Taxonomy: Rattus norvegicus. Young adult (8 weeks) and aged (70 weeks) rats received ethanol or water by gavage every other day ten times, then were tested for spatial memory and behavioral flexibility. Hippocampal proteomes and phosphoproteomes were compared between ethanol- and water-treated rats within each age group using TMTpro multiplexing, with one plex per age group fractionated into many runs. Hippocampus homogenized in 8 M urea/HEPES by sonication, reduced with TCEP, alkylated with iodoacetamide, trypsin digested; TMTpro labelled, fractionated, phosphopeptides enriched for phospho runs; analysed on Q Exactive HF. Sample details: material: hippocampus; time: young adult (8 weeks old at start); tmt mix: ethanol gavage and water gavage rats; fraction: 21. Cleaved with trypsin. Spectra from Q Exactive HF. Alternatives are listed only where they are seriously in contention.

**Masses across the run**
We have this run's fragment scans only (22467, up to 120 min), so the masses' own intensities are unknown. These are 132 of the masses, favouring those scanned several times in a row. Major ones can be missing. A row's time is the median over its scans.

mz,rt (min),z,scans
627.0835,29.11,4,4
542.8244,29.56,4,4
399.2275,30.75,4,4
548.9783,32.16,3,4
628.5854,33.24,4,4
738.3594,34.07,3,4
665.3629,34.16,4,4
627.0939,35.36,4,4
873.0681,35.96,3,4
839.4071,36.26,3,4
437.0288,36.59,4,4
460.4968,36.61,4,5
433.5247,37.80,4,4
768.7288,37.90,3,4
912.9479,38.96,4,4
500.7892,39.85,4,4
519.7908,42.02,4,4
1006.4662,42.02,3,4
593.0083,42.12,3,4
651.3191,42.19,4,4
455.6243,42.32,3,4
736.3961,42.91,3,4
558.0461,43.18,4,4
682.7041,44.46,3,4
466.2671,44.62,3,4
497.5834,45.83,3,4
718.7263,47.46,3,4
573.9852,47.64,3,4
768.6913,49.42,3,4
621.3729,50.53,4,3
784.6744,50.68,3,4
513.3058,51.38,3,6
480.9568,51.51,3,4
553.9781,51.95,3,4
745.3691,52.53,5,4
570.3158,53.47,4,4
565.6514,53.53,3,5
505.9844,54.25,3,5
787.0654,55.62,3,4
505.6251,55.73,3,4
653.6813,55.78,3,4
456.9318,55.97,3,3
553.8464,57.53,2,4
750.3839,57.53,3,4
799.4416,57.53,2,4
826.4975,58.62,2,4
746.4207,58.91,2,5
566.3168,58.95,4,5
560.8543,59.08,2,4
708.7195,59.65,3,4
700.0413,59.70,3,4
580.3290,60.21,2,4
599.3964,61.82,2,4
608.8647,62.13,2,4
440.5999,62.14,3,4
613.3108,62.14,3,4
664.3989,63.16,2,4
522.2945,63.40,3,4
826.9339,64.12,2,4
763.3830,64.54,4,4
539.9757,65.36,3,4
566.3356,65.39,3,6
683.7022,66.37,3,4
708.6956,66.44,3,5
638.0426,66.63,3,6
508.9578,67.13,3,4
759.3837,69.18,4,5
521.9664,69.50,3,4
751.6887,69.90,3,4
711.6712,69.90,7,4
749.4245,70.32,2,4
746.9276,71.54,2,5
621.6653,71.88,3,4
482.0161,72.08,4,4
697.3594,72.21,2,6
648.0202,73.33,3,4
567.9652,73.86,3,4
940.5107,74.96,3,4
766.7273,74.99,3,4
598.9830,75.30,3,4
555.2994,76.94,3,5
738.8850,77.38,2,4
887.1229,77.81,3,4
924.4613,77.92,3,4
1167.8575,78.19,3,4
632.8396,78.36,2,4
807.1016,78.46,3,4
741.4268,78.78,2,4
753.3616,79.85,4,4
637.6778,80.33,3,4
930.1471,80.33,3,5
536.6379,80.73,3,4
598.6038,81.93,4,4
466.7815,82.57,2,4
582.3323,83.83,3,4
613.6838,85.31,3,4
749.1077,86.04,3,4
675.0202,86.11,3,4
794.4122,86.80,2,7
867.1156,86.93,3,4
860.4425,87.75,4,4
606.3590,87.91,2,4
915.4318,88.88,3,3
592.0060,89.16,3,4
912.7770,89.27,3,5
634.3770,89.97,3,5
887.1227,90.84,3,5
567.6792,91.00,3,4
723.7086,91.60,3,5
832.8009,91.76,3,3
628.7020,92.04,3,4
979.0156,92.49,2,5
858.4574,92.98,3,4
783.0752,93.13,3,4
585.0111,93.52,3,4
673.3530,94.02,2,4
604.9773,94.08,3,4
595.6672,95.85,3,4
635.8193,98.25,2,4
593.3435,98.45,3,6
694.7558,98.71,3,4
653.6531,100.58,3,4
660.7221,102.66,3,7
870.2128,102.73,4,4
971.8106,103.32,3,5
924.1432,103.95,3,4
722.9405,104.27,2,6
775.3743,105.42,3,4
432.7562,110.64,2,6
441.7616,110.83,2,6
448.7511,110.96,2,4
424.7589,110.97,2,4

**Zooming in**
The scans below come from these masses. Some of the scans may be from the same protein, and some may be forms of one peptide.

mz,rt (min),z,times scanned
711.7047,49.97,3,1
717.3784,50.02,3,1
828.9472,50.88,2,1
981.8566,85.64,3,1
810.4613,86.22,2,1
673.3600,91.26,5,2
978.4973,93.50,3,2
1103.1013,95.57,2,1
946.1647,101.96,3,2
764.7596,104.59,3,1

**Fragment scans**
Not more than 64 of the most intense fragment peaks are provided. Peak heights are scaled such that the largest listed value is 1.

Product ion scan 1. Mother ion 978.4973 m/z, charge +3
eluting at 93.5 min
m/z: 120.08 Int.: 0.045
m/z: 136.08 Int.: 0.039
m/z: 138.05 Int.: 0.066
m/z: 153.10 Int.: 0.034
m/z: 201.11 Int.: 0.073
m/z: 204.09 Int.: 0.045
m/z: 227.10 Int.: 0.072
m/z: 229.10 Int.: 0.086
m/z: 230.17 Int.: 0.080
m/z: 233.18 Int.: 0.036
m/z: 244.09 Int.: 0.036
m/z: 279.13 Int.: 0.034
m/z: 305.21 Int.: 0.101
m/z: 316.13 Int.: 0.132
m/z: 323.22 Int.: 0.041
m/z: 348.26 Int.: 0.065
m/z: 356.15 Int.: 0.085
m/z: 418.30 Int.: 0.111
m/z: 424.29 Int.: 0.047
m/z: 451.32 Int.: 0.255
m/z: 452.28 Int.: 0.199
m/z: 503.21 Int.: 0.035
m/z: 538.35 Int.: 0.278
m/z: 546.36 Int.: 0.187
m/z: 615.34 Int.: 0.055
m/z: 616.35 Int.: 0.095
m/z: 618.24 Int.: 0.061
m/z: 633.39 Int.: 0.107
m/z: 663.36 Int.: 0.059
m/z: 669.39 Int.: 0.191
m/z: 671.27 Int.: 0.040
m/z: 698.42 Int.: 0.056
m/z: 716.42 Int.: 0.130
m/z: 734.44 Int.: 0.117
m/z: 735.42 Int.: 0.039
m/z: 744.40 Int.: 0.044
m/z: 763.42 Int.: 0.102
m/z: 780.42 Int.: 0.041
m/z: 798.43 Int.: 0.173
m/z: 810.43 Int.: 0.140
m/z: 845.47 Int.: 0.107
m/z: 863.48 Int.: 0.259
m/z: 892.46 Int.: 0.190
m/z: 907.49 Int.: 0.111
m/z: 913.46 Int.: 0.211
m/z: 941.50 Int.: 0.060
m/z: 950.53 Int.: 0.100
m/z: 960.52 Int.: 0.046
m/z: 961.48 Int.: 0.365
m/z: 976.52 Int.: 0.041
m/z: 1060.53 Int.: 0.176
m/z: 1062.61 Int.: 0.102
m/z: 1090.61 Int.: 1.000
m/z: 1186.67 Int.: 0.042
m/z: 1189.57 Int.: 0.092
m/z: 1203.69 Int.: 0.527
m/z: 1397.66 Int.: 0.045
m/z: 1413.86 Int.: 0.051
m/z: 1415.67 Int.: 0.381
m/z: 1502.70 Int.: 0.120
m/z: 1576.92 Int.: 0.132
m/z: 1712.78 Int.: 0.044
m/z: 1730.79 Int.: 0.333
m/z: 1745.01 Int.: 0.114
Best match: [TMTpro]-LQSTENLLPMSPEEFDEMSK[TMTpro] [confident]
Source protein: Signal transducer and activator of transcription (Q7TP57)
Explained peaks:
F immonium	120.08
int. PM-CO	201.11
int. PE	227.10
int. PM	229.10
int. EN	244.09
whole tag	305.21
int. PMS	316.13
int. PEE	356.15
b1	418.30
y1	451.32
int. PEEF	503.21
y2	538.35
b2	546.36
int. PEEFD	618.24
b3	633.39
y3	669.39
int. PMSPEE	671.27
b4-H2O	716.42
b4	734.44
y4-H2O	780.42
y4	798.43
b5-H2O	845.47
b5	863.48
y5	913.46
y6	1060.53
a7	1062.61
b7	1090.61
b8-NH3	1186.67
y7	1189.57
b8	1203.69
y9-H2O	1397.66
y9	1415.67
y10	1502.70
y12-H2O	1712.78
y12	1730.79

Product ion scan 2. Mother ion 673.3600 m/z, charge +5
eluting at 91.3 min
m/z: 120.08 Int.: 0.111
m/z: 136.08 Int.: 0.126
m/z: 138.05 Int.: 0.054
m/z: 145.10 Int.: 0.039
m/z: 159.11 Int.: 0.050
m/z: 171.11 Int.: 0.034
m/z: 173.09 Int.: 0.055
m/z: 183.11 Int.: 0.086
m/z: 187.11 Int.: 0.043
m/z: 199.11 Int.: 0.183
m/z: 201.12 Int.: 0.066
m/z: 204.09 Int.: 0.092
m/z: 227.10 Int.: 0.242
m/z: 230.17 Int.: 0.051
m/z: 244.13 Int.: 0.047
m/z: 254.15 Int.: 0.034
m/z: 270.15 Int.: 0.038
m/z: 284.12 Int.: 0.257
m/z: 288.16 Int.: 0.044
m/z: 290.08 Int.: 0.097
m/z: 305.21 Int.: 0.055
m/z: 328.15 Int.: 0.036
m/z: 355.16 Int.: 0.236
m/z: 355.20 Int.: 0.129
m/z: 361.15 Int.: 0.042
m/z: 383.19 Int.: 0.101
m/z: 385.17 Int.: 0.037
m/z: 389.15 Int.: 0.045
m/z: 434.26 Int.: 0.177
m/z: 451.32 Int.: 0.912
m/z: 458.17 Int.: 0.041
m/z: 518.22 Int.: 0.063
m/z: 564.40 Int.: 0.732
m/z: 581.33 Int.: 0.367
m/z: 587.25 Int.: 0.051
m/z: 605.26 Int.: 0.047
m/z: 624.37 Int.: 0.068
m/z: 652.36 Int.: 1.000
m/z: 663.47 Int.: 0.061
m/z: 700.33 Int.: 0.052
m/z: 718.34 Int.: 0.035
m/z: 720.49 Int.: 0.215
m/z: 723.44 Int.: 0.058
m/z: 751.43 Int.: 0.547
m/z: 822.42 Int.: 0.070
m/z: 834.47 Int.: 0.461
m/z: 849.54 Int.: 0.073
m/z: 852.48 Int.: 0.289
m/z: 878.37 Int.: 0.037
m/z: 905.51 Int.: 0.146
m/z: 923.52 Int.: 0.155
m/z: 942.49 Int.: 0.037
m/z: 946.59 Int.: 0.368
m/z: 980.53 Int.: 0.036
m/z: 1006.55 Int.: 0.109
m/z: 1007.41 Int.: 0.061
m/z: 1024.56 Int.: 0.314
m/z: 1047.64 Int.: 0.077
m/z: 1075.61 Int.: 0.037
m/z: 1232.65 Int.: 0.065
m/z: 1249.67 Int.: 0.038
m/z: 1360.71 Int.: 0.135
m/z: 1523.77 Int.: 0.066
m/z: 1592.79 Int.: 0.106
Best match: [TMTpro]-EFAVTATPEQYSLC[Carbamidomethyl]EVSVTPEGVIK[TMTpro] [confident]
Source protein: Rap guanine nucleotide exchange factor 2 (Rapgef2, F1M386)
Explained peaks:
F immonium	120.08
Y immonium	136.08
int. TA-CO	145.10
int. VS-CO	159.11
int. AV	171.11
int. TA	173.09
int. VT-H2O	183.11
int. VS	187.11
int. TP	199.11
int. VT	201.12
int. PE	227.10
int. ATP	270.15
int. PEG	284.12
int. SVT	288.16
int. C[Carbamidomethyl]E	290.08
whole tag	305.21
int. TPE	328.15
int. PEQ	355.16
int. SLC[Carbamidomethyl]	361.15
int. PEGV	383.19
int. TPEG	385.17
int. C[Carbamidomethyl]EV	389.15
b1	434.26
y1	451.32
int. PEQY	518.22
y2	564.40
b2	581.33
int. PEQYS	605.26
a3	624.37
b3	652.36
y3	663.47
int. PEQYSL	718.34
y4	720.49
a4	723.44
b4	751.43
b5-H2O	834.47
y5	849.54
b5	852.48
b6-H2O	905.51
b6	923.52
y6	946.59
b7-H2O	1006.55
b7	1024.56
y7	1047.64
b9-H2O	1232.65
b10-H2O	1360.71
b11-H2O	1523.77

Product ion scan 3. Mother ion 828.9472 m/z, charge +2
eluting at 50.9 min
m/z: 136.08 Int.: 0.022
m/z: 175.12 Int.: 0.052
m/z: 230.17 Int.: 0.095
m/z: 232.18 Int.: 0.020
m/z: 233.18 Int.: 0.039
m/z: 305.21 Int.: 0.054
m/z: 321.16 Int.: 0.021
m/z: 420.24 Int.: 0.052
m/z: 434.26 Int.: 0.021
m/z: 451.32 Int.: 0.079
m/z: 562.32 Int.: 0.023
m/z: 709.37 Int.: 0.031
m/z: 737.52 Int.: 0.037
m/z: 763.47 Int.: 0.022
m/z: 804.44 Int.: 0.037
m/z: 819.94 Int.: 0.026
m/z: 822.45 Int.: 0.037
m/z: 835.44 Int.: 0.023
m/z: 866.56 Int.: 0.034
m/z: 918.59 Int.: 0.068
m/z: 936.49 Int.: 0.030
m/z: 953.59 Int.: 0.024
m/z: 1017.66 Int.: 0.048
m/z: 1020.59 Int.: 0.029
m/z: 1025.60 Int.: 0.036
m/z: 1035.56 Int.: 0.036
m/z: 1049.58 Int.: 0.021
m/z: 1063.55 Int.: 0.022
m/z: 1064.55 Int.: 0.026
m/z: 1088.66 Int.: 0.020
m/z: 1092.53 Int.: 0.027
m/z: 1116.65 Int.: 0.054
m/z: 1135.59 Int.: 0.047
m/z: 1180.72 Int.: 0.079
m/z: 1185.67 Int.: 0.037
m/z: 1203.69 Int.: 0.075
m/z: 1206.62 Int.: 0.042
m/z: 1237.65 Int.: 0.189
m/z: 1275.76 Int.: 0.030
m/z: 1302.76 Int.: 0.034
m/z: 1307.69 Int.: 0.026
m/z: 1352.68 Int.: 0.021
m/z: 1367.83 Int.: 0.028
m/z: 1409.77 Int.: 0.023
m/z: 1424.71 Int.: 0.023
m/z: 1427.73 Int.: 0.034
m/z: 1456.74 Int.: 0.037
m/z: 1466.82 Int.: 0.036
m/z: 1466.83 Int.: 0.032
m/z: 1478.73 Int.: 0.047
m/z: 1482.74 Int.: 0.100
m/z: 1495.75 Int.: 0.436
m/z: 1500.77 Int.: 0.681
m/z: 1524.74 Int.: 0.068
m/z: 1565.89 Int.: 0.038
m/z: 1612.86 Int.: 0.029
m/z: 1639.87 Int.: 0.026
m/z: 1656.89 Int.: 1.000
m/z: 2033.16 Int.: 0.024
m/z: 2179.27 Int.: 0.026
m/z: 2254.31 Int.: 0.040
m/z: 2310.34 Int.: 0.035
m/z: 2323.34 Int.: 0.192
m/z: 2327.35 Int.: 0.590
Best match: [TMTpro]-DTTSLNQAALYR [probable]
Source protein: Peroxisomal multifunctional enzyme type 2 (Hsd17b4, P97852)
Explained peaks:
Y immonium	136.08
y1	175.12
whole tag	305.21
y2-NH3	321.16
b1	420.24
b4	709.37
b5-H2O	804.44
parent-H2O 2+	819.94
b5	822.45
y7	835.44
b6	936.49
y9	1035.56
b7	1064.55
b8	1135.59
b9	1206.62
y11	1237.65
parent	1656.89

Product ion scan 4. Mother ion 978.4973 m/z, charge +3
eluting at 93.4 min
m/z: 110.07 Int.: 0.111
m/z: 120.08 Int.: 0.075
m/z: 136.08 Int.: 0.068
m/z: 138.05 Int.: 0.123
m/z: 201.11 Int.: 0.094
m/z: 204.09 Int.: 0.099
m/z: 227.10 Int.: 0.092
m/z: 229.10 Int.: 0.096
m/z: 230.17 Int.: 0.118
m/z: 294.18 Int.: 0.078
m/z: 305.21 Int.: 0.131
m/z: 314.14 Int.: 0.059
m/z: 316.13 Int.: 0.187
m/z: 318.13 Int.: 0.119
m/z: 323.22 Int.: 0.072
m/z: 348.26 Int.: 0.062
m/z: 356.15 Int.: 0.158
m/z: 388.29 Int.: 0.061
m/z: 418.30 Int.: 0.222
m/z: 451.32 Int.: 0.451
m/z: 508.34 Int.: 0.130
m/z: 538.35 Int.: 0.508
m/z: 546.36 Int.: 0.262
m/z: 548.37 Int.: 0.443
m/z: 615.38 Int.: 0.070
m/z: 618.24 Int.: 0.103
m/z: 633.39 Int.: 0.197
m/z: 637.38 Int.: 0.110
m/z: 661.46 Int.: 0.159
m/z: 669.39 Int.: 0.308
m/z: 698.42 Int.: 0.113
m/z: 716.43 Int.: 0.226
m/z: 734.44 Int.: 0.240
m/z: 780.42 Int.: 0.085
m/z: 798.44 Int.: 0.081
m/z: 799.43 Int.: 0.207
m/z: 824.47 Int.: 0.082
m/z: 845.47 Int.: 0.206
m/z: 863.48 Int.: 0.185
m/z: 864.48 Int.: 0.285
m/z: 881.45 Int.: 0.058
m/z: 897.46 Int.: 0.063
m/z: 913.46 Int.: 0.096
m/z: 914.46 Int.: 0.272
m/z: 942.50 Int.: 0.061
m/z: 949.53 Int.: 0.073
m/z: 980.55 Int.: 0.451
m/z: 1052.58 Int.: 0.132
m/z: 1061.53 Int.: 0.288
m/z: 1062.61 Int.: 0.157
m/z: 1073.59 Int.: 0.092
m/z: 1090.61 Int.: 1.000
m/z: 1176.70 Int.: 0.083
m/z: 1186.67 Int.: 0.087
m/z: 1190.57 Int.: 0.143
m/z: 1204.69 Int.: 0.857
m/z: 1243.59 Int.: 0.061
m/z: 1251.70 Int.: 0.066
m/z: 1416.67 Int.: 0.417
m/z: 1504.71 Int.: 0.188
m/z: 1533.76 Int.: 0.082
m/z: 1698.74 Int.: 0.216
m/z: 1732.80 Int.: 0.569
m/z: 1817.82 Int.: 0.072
The same precursor as scan 1 and at about the same time. Recurring here: scan 1's b4, b5, b7, y1, y2, y3, y4 and y5.
Best match: [TMTpro]-LQSTENLLPMSPEEFDEMSK[TMTpro] [confident]
Source protein: Signal transducer and activator of transcription (Q7TP57)
Explained peaks:
F immonium	120.08
whole tag	305.21
int. SPE	314.14
int. PMS	316.13
int. STE	318.13
int. PEE	356.15
b1	418.30
y1	451.32
y2	538.35
b2	546.36
b3-H2O	615.38
int. PEEFD	618.24
b3	633.39
y3	669.39
b4-H2O	716.43
b4	734.44
y4-H2O	780.42
y4	798.44
b5-H2O	845.47
b5	863.48
y5	913.46
a7	1062.61
b7-NH3	1073.59
b7	1090.61
b8-NH3	1186.67

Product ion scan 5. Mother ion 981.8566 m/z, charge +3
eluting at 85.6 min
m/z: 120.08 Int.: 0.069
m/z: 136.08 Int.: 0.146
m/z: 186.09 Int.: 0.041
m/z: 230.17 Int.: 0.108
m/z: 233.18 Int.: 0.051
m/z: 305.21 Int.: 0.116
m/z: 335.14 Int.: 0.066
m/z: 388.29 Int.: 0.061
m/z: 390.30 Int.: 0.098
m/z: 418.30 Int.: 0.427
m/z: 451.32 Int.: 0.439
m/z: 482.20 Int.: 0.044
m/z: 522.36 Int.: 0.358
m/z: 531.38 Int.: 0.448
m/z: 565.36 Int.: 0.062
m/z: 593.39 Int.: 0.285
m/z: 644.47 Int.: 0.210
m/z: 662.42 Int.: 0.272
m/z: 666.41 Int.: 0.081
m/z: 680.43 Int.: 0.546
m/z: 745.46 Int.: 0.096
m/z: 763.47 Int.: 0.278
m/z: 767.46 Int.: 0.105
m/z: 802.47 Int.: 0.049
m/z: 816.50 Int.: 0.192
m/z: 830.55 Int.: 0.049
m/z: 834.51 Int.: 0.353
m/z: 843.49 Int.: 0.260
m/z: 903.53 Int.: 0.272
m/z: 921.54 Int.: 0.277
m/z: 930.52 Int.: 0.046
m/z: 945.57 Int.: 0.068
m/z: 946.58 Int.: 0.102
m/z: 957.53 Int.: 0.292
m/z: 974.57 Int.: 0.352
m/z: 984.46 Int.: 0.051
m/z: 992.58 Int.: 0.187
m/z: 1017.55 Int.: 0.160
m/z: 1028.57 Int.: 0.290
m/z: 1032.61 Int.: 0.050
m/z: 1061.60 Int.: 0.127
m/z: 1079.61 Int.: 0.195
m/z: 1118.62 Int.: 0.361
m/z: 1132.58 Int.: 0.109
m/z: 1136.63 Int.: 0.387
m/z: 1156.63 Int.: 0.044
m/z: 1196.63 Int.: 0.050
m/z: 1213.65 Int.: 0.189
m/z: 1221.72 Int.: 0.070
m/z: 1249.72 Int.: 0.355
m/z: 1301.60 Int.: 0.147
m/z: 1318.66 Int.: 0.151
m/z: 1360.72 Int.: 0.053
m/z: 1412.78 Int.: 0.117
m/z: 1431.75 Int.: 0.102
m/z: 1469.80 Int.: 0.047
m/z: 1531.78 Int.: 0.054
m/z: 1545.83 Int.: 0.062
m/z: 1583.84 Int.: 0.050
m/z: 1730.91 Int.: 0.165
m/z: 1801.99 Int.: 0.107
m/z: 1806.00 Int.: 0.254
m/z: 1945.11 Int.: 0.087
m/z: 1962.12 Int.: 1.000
Best match: [TMTpro]-IIMTASASGIYGNFGQANYSAAK[TMTpro] [confident]
Source protein: Peroxisomal multifunctional enzyme type 2 (Hsd17b4, P97852)
Explained peaks:
F immonium	120.08
Y immonium	136.08
int. GQ	186.09
whole tag	305.21
int. YGN	335.14
a1	390.30
b1	418.30
y1	451.32
int. YGNF	482.20
y2	522.36
b2	531.38
y3	593.39
b3	662.42
y4	680.43
b4-H2O	745.46
b4	763.47
b5-H2O	816.50
b5	834.51
y5	843.49
b6-H2O	903.53
b6	921.54
y6	957.53
b7-H2O	974.57
b7	992.58
y7	1028.57
b8-H2O	1061.60
b8	1079.61
b9-H2O	1118.62
b9	1136.63
y8	1156.63
y9-NH3	1196.63
y9	1213.65
a10	1221.72
b10	1249.72
y10	1360.72
b11	1412.78
b12	1469.80
y12	1531.78
b13	1583.84
b14	1730.91

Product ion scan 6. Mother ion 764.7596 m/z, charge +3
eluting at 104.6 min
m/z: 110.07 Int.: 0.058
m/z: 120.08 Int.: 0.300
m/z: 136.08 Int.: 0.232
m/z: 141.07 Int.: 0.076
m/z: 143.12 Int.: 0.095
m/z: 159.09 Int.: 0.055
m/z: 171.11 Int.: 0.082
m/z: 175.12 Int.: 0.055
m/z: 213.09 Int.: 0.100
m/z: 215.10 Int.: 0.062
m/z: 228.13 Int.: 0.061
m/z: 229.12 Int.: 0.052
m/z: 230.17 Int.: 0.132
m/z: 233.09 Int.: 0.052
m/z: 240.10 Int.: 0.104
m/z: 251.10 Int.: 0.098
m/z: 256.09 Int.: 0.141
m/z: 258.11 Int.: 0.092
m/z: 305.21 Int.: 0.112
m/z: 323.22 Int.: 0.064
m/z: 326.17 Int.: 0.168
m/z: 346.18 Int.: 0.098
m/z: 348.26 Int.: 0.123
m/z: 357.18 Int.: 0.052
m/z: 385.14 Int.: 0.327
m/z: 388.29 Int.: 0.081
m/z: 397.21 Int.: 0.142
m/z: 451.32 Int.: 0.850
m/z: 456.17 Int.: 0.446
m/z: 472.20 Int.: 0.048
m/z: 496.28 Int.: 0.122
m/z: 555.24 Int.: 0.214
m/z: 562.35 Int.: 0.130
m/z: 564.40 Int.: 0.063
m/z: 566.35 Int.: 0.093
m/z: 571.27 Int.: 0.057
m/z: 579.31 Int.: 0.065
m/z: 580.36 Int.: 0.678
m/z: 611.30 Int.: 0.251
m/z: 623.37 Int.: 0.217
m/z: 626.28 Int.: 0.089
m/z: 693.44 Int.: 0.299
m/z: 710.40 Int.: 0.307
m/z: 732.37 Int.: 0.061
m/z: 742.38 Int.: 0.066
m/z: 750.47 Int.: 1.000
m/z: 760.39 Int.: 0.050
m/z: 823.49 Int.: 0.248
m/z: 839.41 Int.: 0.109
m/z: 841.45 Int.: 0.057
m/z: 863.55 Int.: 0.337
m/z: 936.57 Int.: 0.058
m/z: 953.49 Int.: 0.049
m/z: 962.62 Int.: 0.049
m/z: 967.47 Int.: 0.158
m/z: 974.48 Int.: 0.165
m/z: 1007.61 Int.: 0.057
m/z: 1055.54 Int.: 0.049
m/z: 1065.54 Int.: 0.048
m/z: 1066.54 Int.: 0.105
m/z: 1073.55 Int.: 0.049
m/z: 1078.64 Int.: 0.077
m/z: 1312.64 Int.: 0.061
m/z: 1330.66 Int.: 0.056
Best match: YSIPDLAVDVEQVIGLEK[TMTpro] [confident]
Source protein: Rap guanine nucleotide exchange factor 2 (Rapgef2, F1M386)
Explained peaks:
Y immonium	136.08
int. AV-CO	143.12
int. AV	171.11
int. PD	213.09
int. VD	215.10
int. QV	228.13
int. DL	229.12
b2-H2O	233.09
int. EQ-H2O	240.10
b2	251.10
int. EQ	258.11
whole tag	305.21
int. IPD	326.17
b3-H2O	346.18
int. VEQ	357.18
int. PDLA	397.21
y1	451.32
int. DVEQ	472.20
int. PDLAV	496.28
y2-H2O	562.35
y2	580.36
int. PDLAVD	611.30
y3	693.44
y17 3+	710.40
b7-H2O	742.38
y4	750.47
b7	760.39
b8-H2O	841.45
y5	863.55
y6	962.62
b9	974.48
b10-H2O	1055.54
b10	1073.55
b12-H2O	1312.64
b12	1330.66

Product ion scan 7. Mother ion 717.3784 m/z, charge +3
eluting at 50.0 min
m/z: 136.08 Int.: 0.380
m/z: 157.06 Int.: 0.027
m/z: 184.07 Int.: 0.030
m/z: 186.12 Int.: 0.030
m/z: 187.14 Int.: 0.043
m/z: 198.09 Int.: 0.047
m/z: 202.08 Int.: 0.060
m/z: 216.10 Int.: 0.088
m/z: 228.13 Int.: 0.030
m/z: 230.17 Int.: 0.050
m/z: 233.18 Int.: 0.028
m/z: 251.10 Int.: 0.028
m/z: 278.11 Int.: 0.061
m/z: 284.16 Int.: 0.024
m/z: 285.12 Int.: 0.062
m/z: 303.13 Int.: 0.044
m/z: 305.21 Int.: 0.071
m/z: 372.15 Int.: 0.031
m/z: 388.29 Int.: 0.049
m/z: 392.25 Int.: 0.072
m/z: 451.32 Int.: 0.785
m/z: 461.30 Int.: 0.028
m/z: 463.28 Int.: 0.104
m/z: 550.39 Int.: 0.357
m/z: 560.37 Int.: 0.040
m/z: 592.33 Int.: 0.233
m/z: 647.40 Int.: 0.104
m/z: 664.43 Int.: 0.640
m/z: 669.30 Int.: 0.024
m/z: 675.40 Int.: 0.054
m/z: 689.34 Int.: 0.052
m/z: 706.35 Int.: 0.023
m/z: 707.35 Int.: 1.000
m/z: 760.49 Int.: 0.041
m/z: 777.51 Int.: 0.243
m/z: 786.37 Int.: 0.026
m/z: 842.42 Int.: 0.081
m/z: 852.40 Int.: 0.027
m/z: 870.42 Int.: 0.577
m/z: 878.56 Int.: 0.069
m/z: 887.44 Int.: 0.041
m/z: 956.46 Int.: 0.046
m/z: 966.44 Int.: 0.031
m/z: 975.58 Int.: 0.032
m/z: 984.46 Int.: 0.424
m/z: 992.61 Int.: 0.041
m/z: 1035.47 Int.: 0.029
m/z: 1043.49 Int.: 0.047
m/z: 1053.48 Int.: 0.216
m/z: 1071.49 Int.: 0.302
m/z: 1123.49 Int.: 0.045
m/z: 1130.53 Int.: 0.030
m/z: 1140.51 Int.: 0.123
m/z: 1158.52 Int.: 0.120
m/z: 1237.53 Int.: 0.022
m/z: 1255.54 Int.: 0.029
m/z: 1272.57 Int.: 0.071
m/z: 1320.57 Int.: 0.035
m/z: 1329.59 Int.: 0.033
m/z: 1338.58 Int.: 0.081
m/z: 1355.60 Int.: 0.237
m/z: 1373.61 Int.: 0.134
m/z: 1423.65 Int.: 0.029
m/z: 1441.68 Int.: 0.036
Best match: [TMTpro]-SAEDYNSSNTLNVK[TMTpro] [confident]
Source protein: Serine/threonine-protein kinase PAK 1 (Pak1, P35465)
Explained peaks:
Y immonium	136.08
int. NS-H2O	184.07
int. NT-H2O	198.09
int. NS	202.08
int. NT	216.10
int. LN	228.13
int. YN	278.11
int. SNT-H2O	285.12
int. SNT	303.13
whole tag	305.21
b1	392.25
y1	451.32
b2	463.28
y2	550.39
b3	592.33
y3-NH3	647.40
y3	664.43
b4-H2O	689.34
b4	707.35
y4-NH3	760.49
y4	777.51
a5	842.42
b5-H2O	852.40
b5	870.42
y5	878.56
a6	956.46
b6-H2O	966.44
y6-NH3	975.58
b6	984.46
y6	992.61
a7	1043.49
b7-H2O	1053.48
b7	1071.49
a8	1130.53
b8-H2O	1140.51
b8	1158.52
b9-NH3	1255.54
b9	1272.57
b10-H2O	1355.60
b10	1373.61

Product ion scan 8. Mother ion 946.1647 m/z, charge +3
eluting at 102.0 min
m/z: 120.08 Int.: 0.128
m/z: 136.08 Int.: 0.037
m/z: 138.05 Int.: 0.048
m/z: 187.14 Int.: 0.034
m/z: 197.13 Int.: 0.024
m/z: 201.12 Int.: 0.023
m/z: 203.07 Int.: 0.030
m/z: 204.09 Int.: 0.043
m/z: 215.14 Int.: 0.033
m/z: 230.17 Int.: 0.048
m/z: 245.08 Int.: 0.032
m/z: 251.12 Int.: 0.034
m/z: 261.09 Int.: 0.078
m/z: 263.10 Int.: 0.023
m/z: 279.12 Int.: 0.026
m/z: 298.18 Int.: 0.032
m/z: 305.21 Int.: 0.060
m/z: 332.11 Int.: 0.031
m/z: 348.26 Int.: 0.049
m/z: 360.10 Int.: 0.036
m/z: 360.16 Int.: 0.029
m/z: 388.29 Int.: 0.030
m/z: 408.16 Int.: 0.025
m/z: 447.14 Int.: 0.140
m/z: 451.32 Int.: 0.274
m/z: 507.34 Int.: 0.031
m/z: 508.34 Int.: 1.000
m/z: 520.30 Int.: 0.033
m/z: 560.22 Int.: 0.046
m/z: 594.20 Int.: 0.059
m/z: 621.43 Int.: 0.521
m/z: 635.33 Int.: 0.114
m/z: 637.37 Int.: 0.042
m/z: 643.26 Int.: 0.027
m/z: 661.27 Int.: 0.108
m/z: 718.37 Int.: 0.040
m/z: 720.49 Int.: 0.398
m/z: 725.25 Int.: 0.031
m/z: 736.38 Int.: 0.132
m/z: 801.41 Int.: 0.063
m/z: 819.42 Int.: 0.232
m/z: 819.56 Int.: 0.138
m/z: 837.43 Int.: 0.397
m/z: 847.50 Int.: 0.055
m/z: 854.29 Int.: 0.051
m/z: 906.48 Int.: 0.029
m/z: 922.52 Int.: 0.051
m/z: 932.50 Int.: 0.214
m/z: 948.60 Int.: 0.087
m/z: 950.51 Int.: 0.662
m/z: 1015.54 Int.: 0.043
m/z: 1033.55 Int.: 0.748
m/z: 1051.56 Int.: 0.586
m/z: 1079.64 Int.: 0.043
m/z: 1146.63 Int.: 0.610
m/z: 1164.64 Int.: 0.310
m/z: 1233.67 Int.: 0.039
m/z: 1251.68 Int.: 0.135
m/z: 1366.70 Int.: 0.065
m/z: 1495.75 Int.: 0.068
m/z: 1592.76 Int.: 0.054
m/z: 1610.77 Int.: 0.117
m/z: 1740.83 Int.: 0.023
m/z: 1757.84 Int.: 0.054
Best match: [TMTpro]-GSADTTITISDEDFMEVVLGK[TMTpro] [confident]
Source protein: Peroxisomal multifunctional enzyme type 2 (Hsd17b4, P97852)
Explained peaks:
F immonium	120.08
int. TI-CO	187.14
int. TI-H2O	197.13
int. IS	201.12
int. SD	203.07
int. TI	215.14
int. DE	245.08
int. FM-CO	251.12
int. ME	261.09
int. DF	263.10
int. FM	279.12
whole tag	305.21
int. SDE	332.11
int. DED	360.10
int. MEV	360.16
int. FME	408.16
int. SDED	447.14
y1	451.32
y2	508.34
b3	520.30
y3	621.43
b4	635.33
b5-H2O	718.37
y4	720.49
b5	736.38
b6-H2O	819.42
y5	819.56
b6	837.43
a7	922.52
b7-H2O	932.50
y6	948.60
b7	950.51
b8-H2O	1033.55
b8	1051.56
y7	1079.64
b9-H2O	1146.63
b9	1164.64
b10-H2O	1233.67
b10	1251.68
b11	1366.70
b12	1495.75
b13-H2O	1592.76
b13	1610.77
b14	1757.84

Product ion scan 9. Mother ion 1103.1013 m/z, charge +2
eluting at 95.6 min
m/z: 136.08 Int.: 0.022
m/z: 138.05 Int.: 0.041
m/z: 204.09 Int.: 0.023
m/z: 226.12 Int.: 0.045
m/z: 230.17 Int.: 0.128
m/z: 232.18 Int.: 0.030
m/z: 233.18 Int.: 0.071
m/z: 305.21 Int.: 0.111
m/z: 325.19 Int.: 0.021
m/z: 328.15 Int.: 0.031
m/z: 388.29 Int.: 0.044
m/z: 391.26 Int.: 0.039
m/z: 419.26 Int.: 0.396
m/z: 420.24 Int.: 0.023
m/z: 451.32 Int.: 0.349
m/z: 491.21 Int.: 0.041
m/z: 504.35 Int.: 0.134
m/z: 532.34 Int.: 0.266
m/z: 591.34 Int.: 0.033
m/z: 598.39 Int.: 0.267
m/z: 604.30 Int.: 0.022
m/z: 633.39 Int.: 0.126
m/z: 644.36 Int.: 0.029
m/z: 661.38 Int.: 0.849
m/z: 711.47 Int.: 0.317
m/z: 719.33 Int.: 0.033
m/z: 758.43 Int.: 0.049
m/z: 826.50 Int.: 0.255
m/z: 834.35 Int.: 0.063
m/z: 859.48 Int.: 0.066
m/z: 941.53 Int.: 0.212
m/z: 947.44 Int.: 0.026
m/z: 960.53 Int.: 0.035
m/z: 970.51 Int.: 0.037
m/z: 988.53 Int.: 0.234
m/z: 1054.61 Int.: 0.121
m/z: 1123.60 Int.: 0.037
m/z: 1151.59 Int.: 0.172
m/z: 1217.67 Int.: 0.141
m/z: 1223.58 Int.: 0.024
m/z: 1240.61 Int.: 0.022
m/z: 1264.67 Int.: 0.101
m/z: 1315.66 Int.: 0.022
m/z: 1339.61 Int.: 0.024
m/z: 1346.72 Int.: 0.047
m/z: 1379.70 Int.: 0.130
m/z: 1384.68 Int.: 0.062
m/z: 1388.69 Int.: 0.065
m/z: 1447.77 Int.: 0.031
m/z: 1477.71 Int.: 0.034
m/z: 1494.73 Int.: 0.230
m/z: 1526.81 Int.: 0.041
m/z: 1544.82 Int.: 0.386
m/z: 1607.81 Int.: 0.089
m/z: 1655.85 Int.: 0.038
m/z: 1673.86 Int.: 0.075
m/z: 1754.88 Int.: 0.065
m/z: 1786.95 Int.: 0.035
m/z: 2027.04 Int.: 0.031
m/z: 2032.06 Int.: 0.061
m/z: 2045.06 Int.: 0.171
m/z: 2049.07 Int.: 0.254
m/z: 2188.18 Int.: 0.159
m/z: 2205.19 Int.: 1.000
Best match: [TMTpro]-NIEPTEYIDDLFK[TMTpro] [confident]
Source protein: Rap guanine nucleotide exchange factor 2 (Rapgef2, F1M386)
Explained peaks:
Y immonium	136.08
whole tag	305.21
int. EPT	328.15
a1	391.26
b1	419.26
y1	451.32
int. PTEY	491.21
a2	504.35
b2	532.34
y2	598.39
int. PTEYI	604.30
a3	633.39
b3-NH3	644.36
b3	661.38
y3	711.47
int. PTEYID	719.33
b4	758.43
y4	826.50
b5	859.48
y5	941.53
a6	960.53
b6-H2O	970.51
b6	988.53
y6	1054.61
a7	1123.60
b7	1151.59
y7	1217.67
b8	1264.67
y8	1346.72
b9	1379.70
y9	1447.77
b10-NH3	1477.71
b10	1494.73
y10-H2O	1526.81
y10	1544.82
b11	1607.81
y11-H2O	1655.85
y11	1673.86
b12	1754.88
y12	1786.95
parent	2205.19

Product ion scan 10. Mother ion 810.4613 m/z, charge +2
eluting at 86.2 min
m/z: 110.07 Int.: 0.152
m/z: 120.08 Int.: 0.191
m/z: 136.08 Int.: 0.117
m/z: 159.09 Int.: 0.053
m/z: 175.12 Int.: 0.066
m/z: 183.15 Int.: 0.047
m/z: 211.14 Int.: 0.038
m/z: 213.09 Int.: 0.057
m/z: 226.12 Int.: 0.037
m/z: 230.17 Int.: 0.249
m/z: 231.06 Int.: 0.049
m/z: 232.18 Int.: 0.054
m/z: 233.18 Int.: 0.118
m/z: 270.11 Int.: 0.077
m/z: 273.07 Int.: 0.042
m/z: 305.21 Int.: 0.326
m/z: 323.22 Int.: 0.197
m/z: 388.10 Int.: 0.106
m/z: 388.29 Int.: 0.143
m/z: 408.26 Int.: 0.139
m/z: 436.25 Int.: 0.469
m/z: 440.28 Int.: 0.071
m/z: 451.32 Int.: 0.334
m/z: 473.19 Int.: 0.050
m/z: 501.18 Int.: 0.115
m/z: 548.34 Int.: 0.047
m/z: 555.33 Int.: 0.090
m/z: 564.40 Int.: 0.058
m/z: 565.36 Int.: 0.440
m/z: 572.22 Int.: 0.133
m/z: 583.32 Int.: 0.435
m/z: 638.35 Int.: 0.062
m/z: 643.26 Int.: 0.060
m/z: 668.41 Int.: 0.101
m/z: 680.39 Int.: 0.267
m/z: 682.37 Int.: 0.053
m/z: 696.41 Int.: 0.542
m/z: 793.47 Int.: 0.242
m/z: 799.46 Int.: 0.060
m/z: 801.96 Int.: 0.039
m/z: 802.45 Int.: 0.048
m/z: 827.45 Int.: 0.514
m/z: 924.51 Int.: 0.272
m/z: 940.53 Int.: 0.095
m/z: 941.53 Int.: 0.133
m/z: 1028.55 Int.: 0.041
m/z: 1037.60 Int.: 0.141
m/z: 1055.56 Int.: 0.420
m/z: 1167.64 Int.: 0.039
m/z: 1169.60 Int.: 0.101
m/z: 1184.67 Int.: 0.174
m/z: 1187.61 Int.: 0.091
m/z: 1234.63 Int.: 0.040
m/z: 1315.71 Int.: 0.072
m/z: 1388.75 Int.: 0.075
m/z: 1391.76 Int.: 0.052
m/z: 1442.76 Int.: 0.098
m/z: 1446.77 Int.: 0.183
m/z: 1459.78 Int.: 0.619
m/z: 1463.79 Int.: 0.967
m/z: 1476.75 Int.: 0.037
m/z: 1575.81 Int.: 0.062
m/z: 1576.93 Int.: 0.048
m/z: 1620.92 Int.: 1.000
Best match: [TMTpro]-MFLMLDNK[TMTpro] [confident]
Source protein: Signal transducer and activator of transcription (Q7TP57)
Explained peaks:
F immonium	120.08
whole tag	305.21
a1	408.26
b1	436.25
y1	451.32
y2-NH3	548.34
a2	555.33
y2	565.36
b2	583.32
a3	668.41
y3	680.39
b3	696.41
y4	793.47
a4	799.46
b4	827.45
y5	924.51
b5	940.53
y6	1037.60
b6	1055.56
y7-NH3	1167.64
b7	1169.60
y7	1184.67

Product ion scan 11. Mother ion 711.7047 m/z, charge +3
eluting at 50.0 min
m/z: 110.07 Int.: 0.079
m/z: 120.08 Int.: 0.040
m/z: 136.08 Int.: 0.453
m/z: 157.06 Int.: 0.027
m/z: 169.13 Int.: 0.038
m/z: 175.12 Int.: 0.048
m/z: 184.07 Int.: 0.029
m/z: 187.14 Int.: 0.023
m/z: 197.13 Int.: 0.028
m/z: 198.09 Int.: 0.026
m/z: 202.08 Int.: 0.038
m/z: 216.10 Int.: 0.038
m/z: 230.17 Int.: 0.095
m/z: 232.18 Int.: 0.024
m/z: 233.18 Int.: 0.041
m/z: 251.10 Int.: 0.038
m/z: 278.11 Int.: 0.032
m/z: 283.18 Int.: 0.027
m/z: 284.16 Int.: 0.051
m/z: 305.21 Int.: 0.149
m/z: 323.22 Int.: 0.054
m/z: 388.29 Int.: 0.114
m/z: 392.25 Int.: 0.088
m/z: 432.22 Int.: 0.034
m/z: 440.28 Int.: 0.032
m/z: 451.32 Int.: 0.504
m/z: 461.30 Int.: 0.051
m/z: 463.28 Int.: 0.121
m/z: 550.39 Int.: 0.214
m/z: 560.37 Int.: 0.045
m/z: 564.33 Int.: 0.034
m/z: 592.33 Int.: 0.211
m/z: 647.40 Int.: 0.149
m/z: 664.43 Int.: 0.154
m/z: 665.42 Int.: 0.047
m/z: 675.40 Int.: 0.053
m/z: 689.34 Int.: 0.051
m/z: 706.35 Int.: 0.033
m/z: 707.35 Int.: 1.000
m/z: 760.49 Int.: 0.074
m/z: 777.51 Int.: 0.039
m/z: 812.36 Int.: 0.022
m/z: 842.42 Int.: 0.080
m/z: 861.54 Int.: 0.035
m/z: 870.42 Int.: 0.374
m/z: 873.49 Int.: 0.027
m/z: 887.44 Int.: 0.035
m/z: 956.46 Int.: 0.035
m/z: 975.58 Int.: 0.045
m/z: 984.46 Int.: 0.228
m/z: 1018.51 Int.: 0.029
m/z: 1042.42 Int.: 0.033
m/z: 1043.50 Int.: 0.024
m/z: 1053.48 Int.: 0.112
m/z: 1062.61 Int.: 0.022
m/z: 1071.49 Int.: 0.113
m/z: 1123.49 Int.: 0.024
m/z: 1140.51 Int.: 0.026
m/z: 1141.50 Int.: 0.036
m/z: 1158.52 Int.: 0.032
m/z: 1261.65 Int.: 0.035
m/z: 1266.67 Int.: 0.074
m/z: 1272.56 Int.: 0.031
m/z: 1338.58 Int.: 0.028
Best match: not identified

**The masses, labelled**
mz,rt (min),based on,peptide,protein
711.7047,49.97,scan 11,unknown,-
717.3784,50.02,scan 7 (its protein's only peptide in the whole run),[TMTpro]-SAEDYNSSNTLNVK[TMTpro],Pak1 (rests on one peptide)
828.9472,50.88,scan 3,[TMTpro]-DTTSLNQAALYR,Hsd17b4
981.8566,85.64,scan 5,[TMTpro]-IIMTASASGIYGNFGQANYSAAK[TMTpro],Hsd17b4
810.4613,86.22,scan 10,[TMTpro]-MFLMLDNK[TMTpro],Signal transducer and activator of transcription (Q7TP57)
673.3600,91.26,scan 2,[TMTpro]-EFAVTATPEQYSLC[Carbamidomethyl]EVSVTPEGVIK[TMTpro],Rapgef2
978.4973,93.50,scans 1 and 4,[TMTpro]-LQSTENLLPMSPEEFDEMSK[TMTpro],Signal transducer and activator of transcription (Q7TP57)
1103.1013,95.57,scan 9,[TMTpro]-NIEPTEYIDDLFK[TMTpro],Rapgef2
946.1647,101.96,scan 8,[TMTpro]-GSADTTITISDEDFMEVVLGK[TMTpro],Hsd17b4
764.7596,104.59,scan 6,YSIPDLAVDVEQVIGLEK[TMTpro],Rapgef2

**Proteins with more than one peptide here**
- Scans 1, 4 and 10: 2 peptides of Signal transducer and activator of transcription (Q7TP57). These scans cover residues 664-671 and 1133-1152 of its 1165 residues.
- Scans 2, 6 and 9: 3 peptides of Rap guanine nucleotide exchange factor 2 (Rapgef2, F1M386). These scans cover residues 500-517, 640-664 and 735-747 of its 1496 residues.
- Scans 3, 5 and 8: 3 peptides of Peroxisomal multifunctional enzyme type 2 (Hsd17b4, P97852). These scans cover residues 146-168, 494-505 and 681-701 of its 735 residues.